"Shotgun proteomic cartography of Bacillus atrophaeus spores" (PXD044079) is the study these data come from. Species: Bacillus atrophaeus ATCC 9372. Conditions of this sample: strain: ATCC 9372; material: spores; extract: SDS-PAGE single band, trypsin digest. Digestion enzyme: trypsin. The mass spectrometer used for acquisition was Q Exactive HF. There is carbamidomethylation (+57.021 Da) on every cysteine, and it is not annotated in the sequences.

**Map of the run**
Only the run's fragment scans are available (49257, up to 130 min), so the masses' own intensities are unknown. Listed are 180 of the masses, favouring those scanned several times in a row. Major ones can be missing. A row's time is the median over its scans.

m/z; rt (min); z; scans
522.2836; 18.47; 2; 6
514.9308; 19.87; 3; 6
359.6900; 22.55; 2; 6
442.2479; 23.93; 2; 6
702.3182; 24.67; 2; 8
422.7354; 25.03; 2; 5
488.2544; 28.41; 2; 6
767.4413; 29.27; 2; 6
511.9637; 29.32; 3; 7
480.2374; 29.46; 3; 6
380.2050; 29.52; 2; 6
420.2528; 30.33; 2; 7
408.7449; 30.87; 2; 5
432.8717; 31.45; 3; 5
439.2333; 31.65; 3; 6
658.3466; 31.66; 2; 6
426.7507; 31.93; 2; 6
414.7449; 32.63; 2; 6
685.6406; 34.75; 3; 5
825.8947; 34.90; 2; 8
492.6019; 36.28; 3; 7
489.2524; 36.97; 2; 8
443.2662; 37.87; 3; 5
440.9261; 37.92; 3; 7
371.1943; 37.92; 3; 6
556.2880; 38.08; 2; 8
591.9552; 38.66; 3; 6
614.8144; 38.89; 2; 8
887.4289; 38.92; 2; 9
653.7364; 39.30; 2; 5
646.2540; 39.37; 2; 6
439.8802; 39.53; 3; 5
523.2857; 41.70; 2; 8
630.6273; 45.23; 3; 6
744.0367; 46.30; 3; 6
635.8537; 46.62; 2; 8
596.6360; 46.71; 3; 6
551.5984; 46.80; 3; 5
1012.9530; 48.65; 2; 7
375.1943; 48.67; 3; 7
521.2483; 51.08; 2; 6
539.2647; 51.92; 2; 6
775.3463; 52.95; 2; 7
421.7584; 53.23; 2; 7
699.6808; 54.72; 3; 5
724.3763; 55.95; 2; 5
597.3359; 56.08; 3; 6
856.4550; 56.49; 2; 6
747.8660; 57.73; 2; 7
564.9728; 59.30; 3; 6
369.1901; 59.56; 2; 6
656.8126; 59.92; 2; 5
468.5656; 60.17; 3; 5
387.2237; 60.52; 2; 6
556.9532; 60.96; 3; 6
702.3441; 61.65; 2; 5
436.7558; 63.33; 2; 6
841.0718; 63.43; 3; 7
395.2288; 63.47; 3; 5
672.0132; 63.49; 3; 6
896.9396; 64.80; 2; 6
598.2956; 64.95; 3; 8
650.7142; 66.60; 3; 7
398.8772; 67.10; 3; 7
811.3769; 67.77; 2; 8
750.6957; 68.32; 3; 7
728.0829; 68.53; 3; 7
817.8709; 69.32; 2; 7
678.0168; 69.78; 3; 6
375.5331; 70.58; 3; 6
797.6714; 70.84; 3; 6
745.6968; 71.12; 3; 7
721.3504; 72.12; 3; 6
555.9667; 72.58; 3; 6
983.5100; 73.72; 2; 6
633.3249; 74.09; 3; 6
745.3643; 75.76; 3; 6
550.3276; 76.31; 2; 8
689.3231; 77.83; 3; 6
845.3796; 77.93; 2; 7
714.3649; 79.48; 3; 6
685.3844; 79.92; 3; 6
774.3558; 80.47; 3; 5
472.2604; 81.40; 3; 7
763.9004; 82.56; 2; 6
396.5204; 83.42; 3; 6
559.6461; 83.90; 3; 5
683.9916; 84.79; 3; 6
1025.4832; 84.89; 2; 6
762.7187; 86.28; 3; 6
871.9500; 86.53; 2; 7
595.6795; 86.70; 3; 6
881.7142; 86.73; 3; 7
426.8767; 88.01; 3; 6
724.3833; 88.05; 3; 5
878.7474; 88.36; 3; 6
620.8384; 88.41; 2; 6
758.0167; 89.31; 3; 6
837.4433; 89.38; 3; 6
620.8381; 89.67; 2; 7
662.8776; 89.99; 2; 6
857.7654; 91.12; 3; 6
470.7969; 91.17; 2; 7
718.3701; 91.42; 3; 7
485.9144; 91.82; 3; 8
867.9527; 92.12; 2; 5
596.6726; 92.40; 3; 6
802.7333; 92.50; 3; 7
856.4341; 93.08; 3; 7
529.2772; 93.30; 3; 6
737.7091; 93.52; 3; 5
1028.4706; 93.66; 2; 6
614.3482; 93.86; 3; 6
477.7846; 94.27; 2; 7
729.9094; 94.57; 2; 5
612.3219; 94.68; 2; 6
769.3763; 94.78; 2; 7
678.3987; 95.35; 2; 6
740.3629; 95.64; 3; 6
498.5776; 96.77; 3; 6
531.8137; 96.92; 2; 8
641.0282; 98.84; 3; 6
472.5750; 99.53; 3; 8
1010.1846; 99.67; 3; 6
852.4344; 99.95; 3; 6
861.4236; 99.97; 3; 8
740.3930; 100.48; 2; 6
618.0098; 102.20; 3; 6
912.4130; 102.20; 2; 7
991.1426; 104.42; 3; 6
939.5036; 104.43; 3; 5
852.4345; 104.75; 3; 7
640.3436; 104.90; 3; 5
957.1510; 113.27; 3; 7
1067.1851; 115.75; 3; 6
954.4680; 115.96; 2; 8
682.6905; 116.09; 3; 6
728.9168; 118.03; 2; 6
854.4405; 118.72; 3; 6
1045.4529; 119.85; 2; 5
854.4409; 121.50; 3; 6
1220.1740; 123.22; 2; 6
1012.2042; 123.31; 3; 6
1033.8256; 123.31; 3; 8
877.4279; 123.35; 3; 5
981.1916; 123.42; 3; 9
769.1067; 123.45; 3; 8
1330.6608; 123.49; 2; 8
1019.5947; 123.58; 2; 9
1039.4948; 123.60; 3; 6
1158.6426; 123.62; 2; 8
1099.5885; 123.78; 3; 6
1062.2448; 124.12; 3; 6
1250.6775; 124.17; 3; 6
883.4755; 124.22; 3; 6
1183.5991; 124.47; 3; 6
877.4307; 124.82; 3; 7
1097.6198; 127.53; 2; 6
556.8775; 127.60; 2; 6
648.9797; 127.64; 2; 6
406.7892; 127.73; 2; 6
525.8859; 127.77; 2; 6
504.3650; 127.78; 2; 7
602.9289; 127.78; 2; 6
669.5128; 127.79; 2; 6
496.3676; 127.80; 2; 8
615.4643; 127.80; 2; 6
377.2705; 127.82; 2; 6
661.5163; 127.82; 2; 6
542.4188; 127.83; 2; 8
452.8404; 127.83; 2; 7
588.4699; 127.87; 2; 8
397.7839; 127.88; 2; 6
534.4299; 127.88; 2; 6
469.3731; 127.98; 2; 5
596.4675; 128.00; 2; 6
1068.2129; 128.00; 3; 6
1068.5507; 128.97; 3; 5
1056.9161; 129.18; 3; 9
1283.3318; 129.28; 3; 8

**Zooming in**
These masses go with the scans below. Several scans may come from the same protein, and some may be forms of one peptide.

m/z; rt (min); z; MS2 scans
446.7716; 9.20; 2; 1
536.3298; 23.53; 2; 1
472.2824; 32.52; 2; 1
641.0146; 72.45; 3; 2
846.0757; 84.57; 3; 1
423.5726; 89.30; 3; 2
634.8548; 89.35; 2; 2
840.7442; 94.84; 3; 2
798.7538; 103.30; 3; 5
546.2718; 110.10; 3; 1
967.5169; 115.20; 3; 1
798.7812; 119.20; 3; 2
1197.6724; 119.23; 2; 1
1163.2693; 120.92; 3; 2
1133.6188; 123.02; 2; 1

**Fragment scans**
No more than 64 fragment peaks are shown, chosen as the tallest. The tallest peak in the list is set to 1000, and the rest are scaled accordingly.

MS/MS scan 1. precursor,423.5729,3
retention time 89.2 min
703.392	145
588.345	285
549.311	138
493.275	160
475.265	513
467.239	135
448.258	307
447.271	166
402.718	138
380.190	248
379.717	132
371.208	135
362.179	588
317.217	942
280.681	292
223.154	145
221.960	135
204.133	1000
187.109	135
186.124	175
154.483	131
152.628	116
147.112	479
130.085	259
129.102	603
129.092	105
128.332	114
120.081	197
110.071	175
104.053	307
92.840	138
Peaks accounted for: 204.133 y2, 317.217 y3, 129.102 y1-H2O, 362.179 b3-H2O, 475.265 b4-H2O, 147.112 y1, 104.053 M immonium, 448.258 y4, 588.345 b5-H2O, 130.085 y1-NH3, 380.190 b3, 110.071 H immonium, 186.124 y2-H2O, 493.275 b4, 402.718 b7-NH3 2+, 549.311 y5, 187.109 y2-NH3, 379.717 y7-H2O 2+
Proposed peptide: ELHLLNTMLGK
Reliability: 0.99
Source protein: Catabolite control protein A (BATR1942_12680, A0ABM5M003)

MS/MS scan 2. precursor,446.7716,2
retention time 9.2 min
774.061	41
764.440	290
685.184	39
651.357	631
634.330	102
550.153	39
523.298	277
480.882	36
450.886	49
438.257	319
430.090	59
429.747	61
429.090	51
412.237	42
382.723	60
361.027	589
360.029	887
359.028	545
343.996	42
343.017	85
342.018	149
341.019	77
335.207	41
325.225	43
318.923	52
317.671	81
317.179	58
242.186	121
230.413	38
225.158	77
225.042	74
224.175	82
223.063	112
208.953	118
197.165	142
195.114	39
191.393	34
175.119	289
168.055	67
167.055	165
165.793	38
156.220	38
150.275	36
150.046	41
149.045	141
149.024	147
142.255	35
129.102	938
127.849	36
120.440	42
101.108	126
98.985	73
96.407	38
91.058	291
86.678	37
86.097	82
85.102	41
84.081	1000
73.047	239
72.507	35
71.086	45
Peaks accounted for: 84.081 K-NH3 immonium, 651.357 y5, 438.257 precursor-NH3 2+, 764.440 y6, 175.119 y1, 523.298 y4, 101.108 a1, 242.186 b2, 634.330 y5-NH3, 224.175 b2-H2O, 86.097 L/I immonium, 317.671 y5-NH3 2+, 225.158 b2-NH3, 382.723 y6 2+
Proposed peptide: KLQGYKR
Reliability: 0.98
Source protein: Catabolite control protein A (BATR1942_12680, A0ABM5M003)

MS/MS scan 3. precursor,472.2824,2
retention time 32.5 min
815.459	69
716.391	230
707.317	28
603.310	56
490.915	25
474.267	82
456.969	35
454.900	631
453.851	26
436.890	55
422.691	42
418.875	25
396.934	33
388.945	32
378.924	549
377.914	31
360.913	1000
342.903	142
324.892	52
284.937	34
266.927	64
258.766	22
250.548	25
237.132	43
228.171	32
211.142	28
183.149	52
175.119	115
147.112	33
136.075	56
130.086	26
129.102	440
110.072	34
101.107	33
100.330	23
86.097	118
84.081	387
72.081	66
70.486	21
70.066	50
Peaks accounted for: 84.081 K-NH3 immonium, 716.391 y6, 86.097 L/I immonium, 175.119 y1, 474.267 y4, 815.459 y7, 72.081 V immonium, 603.310 y5, 101.107 a1, 228.171 b2, 211.142 b2-NH3
Proposed peptide: KVLEAIDR
Reliability: 0.99
Source protein: Catabolite control protein A (BATR1942_12680, A0ABM5M003)

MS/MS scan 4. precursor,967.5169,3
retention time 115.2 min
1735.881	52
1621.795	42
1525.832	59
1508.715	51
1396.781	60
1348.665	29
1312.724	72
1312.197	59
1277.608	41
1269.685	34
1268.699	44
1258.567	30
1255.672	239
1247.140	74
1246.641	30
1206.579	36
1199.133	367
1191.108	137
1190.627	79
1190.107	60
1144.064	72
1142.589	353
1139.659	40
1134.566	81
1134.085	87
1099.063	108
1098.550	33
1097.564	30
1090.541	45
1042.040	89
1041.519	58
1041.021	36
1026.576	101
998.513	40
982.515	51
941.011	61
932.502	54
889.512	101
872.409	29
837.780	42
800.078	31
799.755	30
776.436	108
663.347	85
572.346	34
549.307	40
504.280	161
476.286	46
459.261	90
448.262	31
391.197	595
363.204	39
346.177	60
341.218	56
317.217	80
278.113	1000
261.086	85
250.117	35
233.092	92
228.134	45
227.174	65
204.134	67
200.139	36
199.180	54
Compared with scan 1, the neutral mass is about 1631.83 Da heavier. Shared peaks include that scan's y2, y3, y4 and y5.
Peaks accounted for: 278.113 b2, 391.197 b3, 1199.133 y21 2+, 1142.589 y20 2+, 1255.672 y22 2+, 504.280 b4, 776.436 y7, 1099.063 y19 2+, 889.512 y8, 1026.576 y9, 1042.040 y18 2+, 1134.085 y20-NH3 2+, 261.086 b2-NH3, 663.347 y6, 317.217 y3, 1190.627 y21-NH3 2+, 1247.140 y22-NH3 2+, 204.134 y2, 227.174 internal II, 941.011 y16 2+, 1190.107 y21-H2O 2+, 1396.781 y12, 346.177 internal TML, 1525.832 y13, 1312.197 y23 2+, 341.218 internal NII, 932.502 y16-NH3 2+, 199.180 internal II-CO, 476.286 a4, 228.134 internal NI, 1090.541 y19-NH3 2+, 1268.699 y11, 998.513 y17 2+, 1139.659 y10, 549.307 y5, 363.204 a3, 200.139 internal NI-CO, 250.117 a2, 448.262 y4, 1246.641 y22-H2O 2+
Proposed peptide: YNIILSNSDQNLEKELHLLNTMLGK
Reliability: 0.90
Source protein: Catabolite control protein A (BATR1942_12680, A0ABM5M003)

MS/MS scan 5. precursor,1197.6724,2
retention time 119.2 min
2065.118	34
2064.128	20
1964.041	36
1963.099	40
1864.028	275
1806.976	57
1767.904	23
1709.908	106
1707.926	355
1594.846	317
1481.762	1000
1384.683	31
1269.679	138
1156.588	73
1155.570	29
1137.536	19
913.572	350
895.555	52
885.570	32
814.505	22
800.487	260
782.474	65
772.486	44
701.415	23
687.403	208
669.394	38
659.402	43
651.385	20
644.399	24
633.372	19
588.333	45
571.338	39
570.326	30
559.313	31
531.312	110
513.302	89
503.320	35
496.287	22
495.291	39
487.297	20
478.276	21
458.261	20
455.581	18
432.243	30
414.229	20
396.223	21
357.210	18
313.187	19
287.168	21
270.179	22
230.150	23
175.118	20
Peaks accounted for: 1481.762 y13, 1707.926 y15, 913.572 b9, 1594.846 y14, 1864.028 y17, 800.487 b8, 687.403 b7, 1269.679 y11, 531.312 b5, 513.302 b5-H2O, 1156.588 y10, 782.474 b8-H2O, 1806.976 y16, 895.555 b9-H2O, 588.333 b6, 772.486 a8, 1963.099 y18, 669.394 b7-H2O, 503.320 a5, 2065.118 y19 13C, 885.570 a9, 559.313 y5, 570.326 b6-H2O, 432.243 b4, 230.150 b2, 270.179 internal GVI, 175.118 y1, 414.229 b4-H2O, 2064.128 y19, 313.187 b3-H2O, 357.210 internal TVGV
Proposed peptide: KTTTVGVIIPDISSIFYAELAR
Reliability: 0.99
Source protein: Catabolite control protein A (BATR1942_12680, A0ABM5M003)

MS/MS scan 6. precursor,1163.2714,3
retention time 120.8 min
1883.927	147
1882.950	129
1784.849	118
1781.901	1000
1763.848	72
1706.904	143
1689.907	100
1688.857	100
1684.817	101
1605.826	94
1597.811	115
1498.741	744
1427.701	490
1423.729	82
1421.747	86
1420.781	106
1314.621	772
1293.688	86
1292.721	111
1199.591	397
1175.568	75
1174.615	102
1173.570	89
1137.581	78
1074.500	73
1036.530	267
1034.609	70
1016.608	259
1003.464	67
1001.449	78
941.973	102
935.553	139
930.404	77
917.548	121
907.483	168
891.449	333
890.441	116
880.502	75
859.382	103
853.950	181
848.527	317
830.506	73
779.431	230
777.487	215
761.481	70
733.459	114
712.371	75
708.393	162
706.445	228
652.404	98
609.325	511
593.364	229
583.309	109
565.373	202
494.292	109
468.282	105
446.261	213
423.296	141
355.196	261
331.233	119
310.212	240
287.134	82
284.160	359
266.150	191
Peaks accounted for: 1781.901 y16, 1314.621 y11, 1498.741 y13, 609.325 y5, 1427.701 y12, 1199.591 y10, 284.160 b3, 891.449 y16 2+, 848.527 b9, 1036.530 y9, 355.196 internal PSVA, 1016.608 b11-H2O, 310.212 internal VPI, 779.431 y7, 593.364 b6, 706.445 b7, 777.487 b8, 446.261 y4, 565.373 a6, 266.150 b3-H2O, 907.483 y8, 708.393 y6, 1706.904 b17, 423.296 internal PIVL, 935.553 b10, 1882.950 y17, 917.548 b10-H2O, 331.233 y3, 1597.811 y14, 1292.721 b13, 583.309 internal PSVAID, 494.292 b5, 1420.781 b14, 468.282 internal PSVAI, 941.973 y17 2+, 1605.826 b16, 287.134 internal GQT, 830.506 b9-H2O, 1034.609 b11
Proposed peptide: SPVPIVLAASVEEQGQTPSVAIDYEQAVYDAIK
Reliability: 0.99
Source protein: Catabolite control protein A (BATR1942_12680, A0ABM5M003)

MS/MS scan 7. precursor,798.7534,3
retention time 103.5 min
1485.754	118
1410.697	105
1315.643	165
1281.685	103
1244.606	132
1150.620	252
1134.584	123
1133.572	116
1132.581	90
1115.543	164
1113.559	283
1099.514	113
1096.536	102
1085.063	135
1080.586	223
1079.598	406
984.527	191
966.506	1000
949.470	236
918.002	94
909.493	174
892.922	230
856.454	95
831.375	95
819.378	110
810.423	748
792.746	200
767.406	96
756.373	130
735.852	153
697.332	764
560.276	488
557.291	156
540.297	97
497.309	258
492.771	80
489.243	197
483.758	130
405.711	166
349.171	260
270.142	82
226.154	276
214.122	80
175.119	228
Peaks accounted for: 966.506 y9, 697.332 y6, 810.423 y7, 560.276 y5, 1079.598 y10, 1113.559 b11, 226.154 b2, 349.171 y6 2+, 497.309 b5, 1150.620 y11, 949.470 y18 2+, 892.922 y17 2+, 175.119 y1, 792.746 precursor-H2O 3+, 489.243 y4, 984.527 b10, 909.493 y8, 405.711 y7 2+, 1315.643 b13, 557.291 b11 2+, 1085.063 y21 2+, 1244.606 b12, 483.758 y9 2+, 1485.754 b15, 1133.572 y22 2+, 1410.697 y13, 1281.685 y12, 1096.536 b11-NH3, 540.297 y10 2+, 918.002 b18 2+, 270.142 internal PTA, 492.771 b10 2+
Proposed peptide: KPTAVLSATDEMALGVIHAAQDR
Reliability: 0.99
Source protein: Catabolite control protein A (BATR1942_12680, A0ABM5M003)

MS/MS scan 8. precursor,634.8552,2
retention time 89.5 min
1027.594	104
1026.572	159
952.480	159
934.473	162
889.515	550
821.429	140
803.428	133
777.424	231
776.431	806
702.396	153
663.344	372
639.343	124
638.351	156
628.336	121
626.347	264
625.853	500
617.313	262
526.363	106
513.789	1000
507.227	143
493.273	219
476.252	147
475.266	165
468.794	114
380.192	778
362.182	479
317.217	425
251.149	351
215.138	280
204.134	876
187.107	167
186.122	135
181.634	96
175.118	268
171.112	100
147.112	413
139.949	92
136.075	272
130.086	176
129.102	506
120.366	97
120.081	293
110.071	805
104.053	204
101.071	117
Same neutral mass as scan 1, at another charge and at about the same time. Shared peaks include that scan's b3, b4, y1, y2 and y3.
Peaks accounted for: 513.789 y9 2+, 204.134 y2, 776.431 y7, 110.071 H immonium, 380.192 b3, 889.515 y8, 129.102 y1-H2O, 625.853 precursor-H2O 2+, 362.182 b3-H2O, 317.217 y3, 147.112 y1, 663.344 y6, 251.149 internal LH, 215.138 a2, 493.273 b4, 104.053 M immonium, 130.086 y1-NH3, 187.107 y2-NH3, 475.266 b4-H2O, 934.473 b8-H2O, 952.480 b8, 1026.572 y9, 702.396 b6-H2O, 186.122 y2-H2O, 171.112 internal LG
Proposed peptide: ELHLLNTMLGK
Reliability: 0.99
Source protein: Catabolite control protein A (BATR1942_12680, A0ABM5M003)

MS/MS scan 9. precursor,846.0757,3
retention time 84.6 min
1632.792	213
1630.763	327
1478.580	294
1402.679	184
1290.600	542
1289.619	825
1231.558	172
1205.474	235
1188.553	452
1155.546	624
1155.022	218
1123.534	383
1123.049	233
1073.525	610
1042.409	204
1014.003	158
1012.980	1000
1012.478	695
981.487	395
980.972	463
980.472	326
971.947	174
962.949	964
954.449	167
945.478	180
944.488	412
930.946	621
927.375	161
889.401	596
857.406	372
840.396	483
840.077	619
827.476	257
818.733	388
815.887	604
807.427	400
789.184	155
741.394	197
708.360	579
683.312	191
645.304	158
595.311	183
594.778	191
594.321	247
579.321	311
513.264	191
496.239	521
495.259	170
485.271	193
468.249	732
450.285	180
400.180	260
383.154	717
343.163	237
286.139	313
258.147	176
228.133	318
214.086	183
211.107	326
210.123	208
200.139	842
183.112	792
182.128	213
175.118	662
Peaks accounted for: 1012.980 y17 2+ 13C, 962.949 y16 2+, 200.139 a2, 1289.619 y10, 383.154 b4-NH3, 1012.478 y17 2+, 175.118 y1, 930.946 y16-CH4SO 2+, 840.077 precursor-H2O 3+, 1073.525 y8, 815.887 y14 2+, 889.401 y15 2+, 708.360 y5, 496.239 b5-NH3, 840.396 precursor-NH3 3+, 980.972 y17-CH4SO 2+ 13C, 1188.553 y9, 944.488 y7, 807.427 y6, 857.406 y15-CH4SO 2+, 1630.763 y14, 211.107 b2-NH3, 980.472 y17-CH4SO 2+, 228.133 b2, 286.139 internal DGI, 579.321 y4, 400.180 b4, 594.321 b6-H2O, 343.163 b3, 1155.022 y20 2+, 210.123 b2-H2O, 741.394 b7-H2O, 485.271 a5, 513.264 b5, 594.778 y9 2+, 1402.679 y11, 595.311 b6-NH3, 450.285 y3, 495.259 b5-H2O, 645.304 y10 2+
Proposed peptide: QVDGIVFM[Oxidation]GGNITDEHVEEFKR
Reliability: 0.99
Source protein: Catabolite control protein A (BATR1942_12680, A0ABM5M003)

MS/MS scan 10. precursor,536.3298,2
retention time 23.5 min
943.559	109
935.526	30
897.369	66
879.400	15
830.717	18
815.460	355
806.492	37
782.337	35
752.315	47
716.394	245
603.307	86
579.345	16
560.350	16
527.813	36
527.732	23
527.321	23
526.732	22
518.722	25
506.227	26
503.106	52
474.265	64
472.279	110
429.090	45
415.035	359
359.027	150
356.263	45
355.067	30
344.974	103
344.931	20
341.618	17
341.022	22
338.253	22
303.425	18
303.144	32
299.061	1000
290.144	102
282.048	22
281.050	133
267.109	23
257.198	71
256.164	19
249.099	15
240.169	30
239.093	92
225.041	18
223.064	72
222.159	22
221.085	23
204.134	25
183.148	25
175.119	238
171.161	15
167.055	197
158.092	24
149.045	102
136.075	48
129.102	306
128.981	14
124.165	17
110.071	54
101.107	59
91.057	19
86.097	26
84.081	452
Relative to scan 3, this peptide measures about 128.09 Da heavier. The peaks in common include that scan's y1, y4, y5, y6 and y7. Moved by the same mass: that scan's b2 to 356.263 (b3 here).
Peaks accounted for: 84.081 K-NH3 immonium, 815.460 y7, 716.394 y6, 175.119 y1, 472.279 y8 2+, 943.559 y8, 290.144 y2, 603.307 y5, 257.198 b2, 474.265 y4, 101.107 a1, 356.263 b3, 527.813 precursor-NH3 2+, 240.169 b2-NH3, 86.097 L/I immonium, 158.092 y1-NH3, 527.321 precursor-H2O 2+, 338.253 b3-H2O
Proposed peptide: KKVLEAIDR
Reliability: 0.99
Source protein: Catabolite control protein A (BATR1942_12680, A0ABM5M003)

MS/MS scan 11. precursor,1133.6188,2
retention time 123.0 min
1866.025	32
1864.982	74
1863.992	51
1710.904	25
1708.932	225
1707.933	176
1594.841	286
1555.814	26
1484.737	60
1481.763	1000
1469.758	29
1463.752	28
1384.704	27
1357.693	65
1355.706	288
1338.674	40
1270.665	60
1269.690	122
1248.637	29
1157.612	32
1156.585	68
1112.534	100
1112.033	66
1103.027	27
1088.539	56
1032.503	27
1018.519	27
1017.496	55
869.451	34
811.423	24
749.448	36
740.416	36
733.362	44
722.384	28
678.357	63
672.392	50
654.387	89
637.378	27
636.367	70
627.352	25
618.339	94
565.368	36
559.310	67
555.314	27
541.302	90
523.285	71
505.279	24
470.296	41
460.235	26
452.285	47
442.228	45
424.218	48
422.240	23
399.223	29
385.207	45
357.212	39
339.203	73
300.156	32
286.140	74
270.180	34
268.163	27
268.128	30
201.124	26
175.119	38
Against scan 5, the neutral mass is about 128.11 Da lighter. The peaks in common include scan 5's y1, y10, y11, y13, y14 and y17. Moved by the same mass: scan 5's b6 to 460.235 (b5 here), b8 to 672.392 (b7 here).
Peaks accounted for: 1481.763 y13, 1594.841 y14, 1708.932 b16 13C, 1707.933 b16, 1269.690 y11, 541.302 b6-H2O, 654.387 b7-H2O, 286.140 b3-H2O, 1864.982 y17 13C, 1156.585 y10, 559.310 b6, 1863.992 y17, 672.392 b7, 385.207 b4-H2O, 442.228 b5-H2O, 357.212 internal TVGV, 175.119 y1, 869.451 y7, 270.180 internal GVI, 722.384 y6, 1463.752 y13-H2O, 1384.704 y12, 460.235 b5, 201.124 internal TV
Proposed peptide: TTTVGVIIPDISSIFYAELAR
Reliability: 0.99
Source protein: Catabolite control protein A (BATR1942_12680, A0ABM5M003)

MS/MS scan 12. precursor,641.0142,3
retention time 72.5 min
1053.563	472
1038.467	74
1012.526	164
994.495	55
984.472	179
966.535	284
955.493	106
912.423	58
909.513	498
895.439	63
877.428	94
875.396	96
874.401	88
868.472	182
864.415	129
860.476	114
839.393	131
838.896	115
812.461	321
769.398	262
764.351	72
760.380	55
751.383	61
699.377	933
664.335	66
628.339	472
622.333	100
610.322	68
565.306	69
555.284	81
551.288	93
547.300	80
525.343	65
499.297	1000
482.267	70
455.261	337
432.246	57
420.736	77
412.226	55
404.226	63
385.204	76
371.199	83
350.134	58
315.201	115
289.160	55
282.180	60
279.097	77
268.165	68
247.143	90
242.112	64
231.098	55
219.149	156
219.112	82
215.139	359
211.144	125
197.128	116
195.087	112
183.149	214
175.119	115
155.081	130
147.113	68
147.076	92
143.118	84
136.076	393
Peaks accounted for: 499.297 y4, 699.377 y6, 909.513 y8, 1053.563 y10, 628.339 y5, 455.261 y8 2+, 812.461 y7, 966.535 y9, 769.398 b7, 183.149 internal PL-CO, 868.472 b8, 1012.526 b10, 219.149 internal FV-CO, 155.081 internal GP, 211.144 internal PL, 175.119 y1, 195.087 b2, 955.493 b9, 622.333 b6, 551.288 b5, 247.143 internal FV, 219.112 internal AF, 555.284 b11 2+, 385.204 b7 2+, 482.267 y4-NH3, 610.322 y5-H2O, 268.165 internal GPL, 242.112 internal SGP, 751.383 b7-H2O, 282.180 internal PLA, 289.160 y2
Proposed peptide: GHKDIAFVSGPLAEPINR
Reliability: 0.99
Source protein: Catabolite control protein A (BATR1942_12680, A0ABM5M003)

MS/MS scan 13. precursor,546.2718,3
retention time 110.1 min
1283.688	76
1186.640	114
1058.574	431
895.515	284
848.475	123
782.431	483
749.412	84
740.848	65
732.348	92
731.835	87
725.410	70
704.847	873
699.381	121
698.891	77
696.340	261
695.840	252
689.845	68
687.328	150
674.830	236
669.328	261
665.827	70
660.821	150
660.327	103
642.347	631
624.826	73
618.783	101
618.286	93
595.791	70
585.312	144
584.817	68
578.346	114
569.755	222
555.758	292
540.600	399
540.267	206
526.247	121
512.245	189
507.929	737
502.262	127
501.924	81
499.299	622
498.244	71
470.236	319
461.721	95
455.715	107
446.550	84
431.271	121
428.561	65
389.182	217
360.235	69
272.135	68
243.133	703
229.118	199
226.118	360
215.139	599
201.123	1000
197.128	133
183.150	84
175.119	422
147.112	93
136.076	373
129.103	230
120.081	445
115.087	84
Peaks accounted for: 201.123 a2, 704.847 y13 2+, 507.929 y14 3+, 499.299 y4, 120.081 F immonium, 175.119 y1, 540.600 precursor-NH3 3+, 470.236 y13 3+, 669.328 y12 2+, 696.340 y13-H2O 2+ 13C, 695.840 y13-H2O 2+, 540.267 precursor-H2O 3+, 229.118 b2, 660.821 y12-NH3 2+, 660.327 y12-H2O 2+, 595.791 y11 2+, 272.135 y2-NH3
Proposed peptide: DIAFVSGPLAEPINR with a calcium ion in place of two protons (+37.947 Da) (unlocalised)
Reliability: 0.40
Source protein: Catabolite control protein A (BATR1942_12680, A0ABM5M003), if the peptide is right

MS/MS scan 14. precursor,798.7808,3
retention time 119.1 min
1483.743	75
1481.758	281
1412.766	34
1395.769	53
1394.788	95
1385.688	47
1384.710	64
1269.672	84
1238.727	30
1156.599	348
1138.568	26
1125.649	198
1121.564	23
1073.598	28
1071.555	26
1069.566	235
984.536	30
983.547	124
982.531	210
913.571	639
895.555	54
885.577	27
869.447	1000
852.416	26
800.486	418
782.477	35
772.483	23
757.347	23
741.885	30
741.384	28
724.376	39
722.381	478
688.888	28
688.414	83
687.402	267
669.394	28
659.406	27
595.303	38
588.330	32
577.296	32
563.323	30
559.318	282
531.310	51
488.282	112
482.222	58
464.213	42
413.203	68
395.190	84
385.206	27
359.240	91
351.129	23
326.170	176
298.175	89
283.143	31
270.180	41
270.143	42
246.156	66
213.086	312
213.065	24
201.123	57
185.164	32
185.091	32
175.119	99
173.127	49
Same neutral mass as scan 5, at another charge and at about the same time. Shared peaks include scan 5's b7, b8, b9, y1, y5, y10, y11 and y13.
Peaks accounted for: 869.447 y7, 913.571 b9, 722.381 y6, 800.486 b8, 1156.599 y10, 213.086 internal PD, 559.318 y5, 1481.758 y13, 687.402 b7, 1069.566 y9, 982.531 y8, 1125.649 b11, 326.170 internal IPD, 488.282 y4, 175.119 y1, 1394.788 b14-H2O, 359.240 y3, 1269.672 y11, 413.203 internal PDIS, 246.156 y2, 1384.710 y12, 201.123 internal TV, 895.555 b9-H2O, 1395.769 b14-NH3, 531.310 b5, 173.127 internal TV-CO, 270.180 internal GVI, 782.477 b8-H2O, 185.091 internal PD-CO, 588.330 b6, 1238.727 b12, 563.323 b11 2+, 741.885 y13 2+ 13C, 741.384 y13 2+, 669.394 b7-H2O, 659.406 a7, 885.577 a9, 385.206 internal AELA, 852.416 y7-NH3
Proposed peptide: KTTTVGVIIPDISSIFYAELAR
Reliability: 0.99
Source protein: Catabolite control protein A (BATR1942_12680, A0ABM5M003)

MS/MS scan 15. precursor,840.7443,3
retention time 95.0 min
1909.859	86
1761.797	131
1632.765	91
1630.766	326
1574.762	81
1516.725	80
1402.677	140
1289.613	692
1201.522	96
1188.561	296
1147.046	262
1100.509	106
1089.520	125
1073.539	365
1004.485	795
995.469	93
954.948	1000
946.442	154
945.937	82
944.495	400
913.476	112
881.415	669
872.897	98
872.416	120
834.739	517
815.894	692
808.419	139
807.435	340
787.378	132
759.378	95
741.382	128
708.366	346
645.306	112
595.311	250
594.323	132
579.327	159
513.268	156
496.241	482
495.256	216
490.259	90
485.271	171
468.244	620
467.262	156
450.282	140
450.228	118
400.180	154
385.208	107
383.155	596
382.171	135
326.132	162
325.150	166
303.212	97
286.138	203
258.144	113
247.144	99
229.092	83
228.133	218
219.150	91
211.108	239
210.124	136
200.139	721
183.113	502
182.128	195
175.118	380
Compared with scan 9, this peptide measures about 15.99 Da lighter. Recurring here: scan 9's y7, y8, y9, y10, y10 2+, y11, y14 and y14 2+. Moved by the same mass, divided by the ion's charge: scan 9's y15 2+ to 881.415, y16 2+ to 954.948, y20 2+ to 1147.046.
Peaks accounted for: 954.948 y16 2+, 1004.485 b10, 200.139 a2, 815.894 y14 2+, 1289.613 y10, 881.415 y15 2+, 383.155 b4-NH3, 834.739 precursor-H2O 3+, 496.241 b5-NH3, 944.495 y7, 175.118 y1, 1073.539 y8, 708.366 y5, 807.435 y6, 1630.766 y14, 1188.561 y9, 1147.046 y20 2+, 595.311 b6-NH3, 211.108 b2-NH3, 228.133 b2, 495.256 b5-H2O, 286.138 internal DGI, 485.271 a5, 325.150 b3-H2O, 326.132 b3-NH3, 579.327 y4, 513.268 b5, 400.180 b4, 946.442 y16-NH3 2+, 450.282 y3, 1402.677 y11, 210.124 b2-H2O, 382.171 b4-H2O, 594.323 b6-H2O, 787.378 y13 2+, 1761.797 y15, 741.382 b7-H2O, 1089.520 y19 2+, 872.416 y15-H2O 2+, 645.306 y10 2+, 385.208 internal VDGI, 1100.509 b11-H2O, 247.144 internal VF, 872.897 y15-NH3 2+, 303.212 y2, 995.469 y17-H2O 2+, 219.150 internal VF-CO, 229.092 internal GGN, 945.937 y16-H2O 2+, 1516.725 y12
Proposed peptide: QVDGIVFMGGNITDEHVEEFKR
Reliability: 0.99
Source protein: Catabolite control protein A (BATR1942_12680, A0ABM5M003)

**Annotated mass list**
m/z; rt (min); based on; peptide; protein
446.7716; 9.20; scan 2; KLQGYKR; Catabolite control protein A (A0ABM5M003)
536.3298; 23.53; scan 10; KKVLEAIDR; Catabolite control protein A (A0ABM5M003)
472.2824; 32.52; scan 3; KVLEAIDR; Catabolite control protein A (A0ABM5M003)
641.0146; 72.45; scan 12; GHKDIAFVSGPLAEPINR; Catabolite control protein A (A0ABM5M003)
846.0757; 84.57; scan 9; QVDGIVFM[Oxidation]GGNITDEHVEEFKR; Catabolite control protein A (A0ABM5M003)
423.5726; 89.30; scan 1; ELHLLNTMLGK; Catabolite control protein A (A0ABM5M003)
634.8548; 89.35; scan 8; ELHLLNTMLGK; Catabolite control protein A (A0ABM5M003)
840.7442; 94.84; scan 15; QVDGIVFMGGNITDEHVEEFKR; Catabolite control protein A (A0ABM5M003)
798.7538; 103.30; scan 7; KPTAVLSATDEMALGVIHAAQDR; Catabolite control protein A (A0ABM5M003)
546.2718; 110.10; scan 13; DIAFVSGPLAEPINR, carrying a calcium ion in place of two protons (+37.947 Da) at an undetermined site (only a guess); Catabolite control protein A (A0ABM5M003), if the peptide is right
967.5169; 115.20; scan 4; YNIILSNSDQNLEKELHLLNTMLGK; Catabolite control protein A (A0ABM5M003)
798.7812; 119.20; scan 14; KTTTVGVIIPDISSIFYAELAR; Catabolite control protein A (A0ABM5M003)
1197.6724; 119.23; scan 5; KTTTVGVIIPDISSIFYAELAR; Catabolite control protein A (A0ABM5M003)
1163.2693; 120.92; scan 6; SPVPIVLAASVEEQGQTPSVAIDYEQAVYDAIK; Catabolite control protein A (A0ABM5M003)
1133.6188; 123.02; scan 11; TTTVGVIIPDISSIFYAELAR; Catabolite control protein A (A0ABM5M003)

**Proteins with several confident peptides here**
- Scans 1, 2, 3, 4, 5, 6, 7, 8, 9, 10, 11, 12, 14 and 15: 11 peptides of Catabolite control protein A (BATR1942_12680, A0ABM5M003). These scans cover residues 36-44, 60-81, 92-171, 177-194, 197-203 and 240-262 of its 334 residues. Scan 13 may belong here too.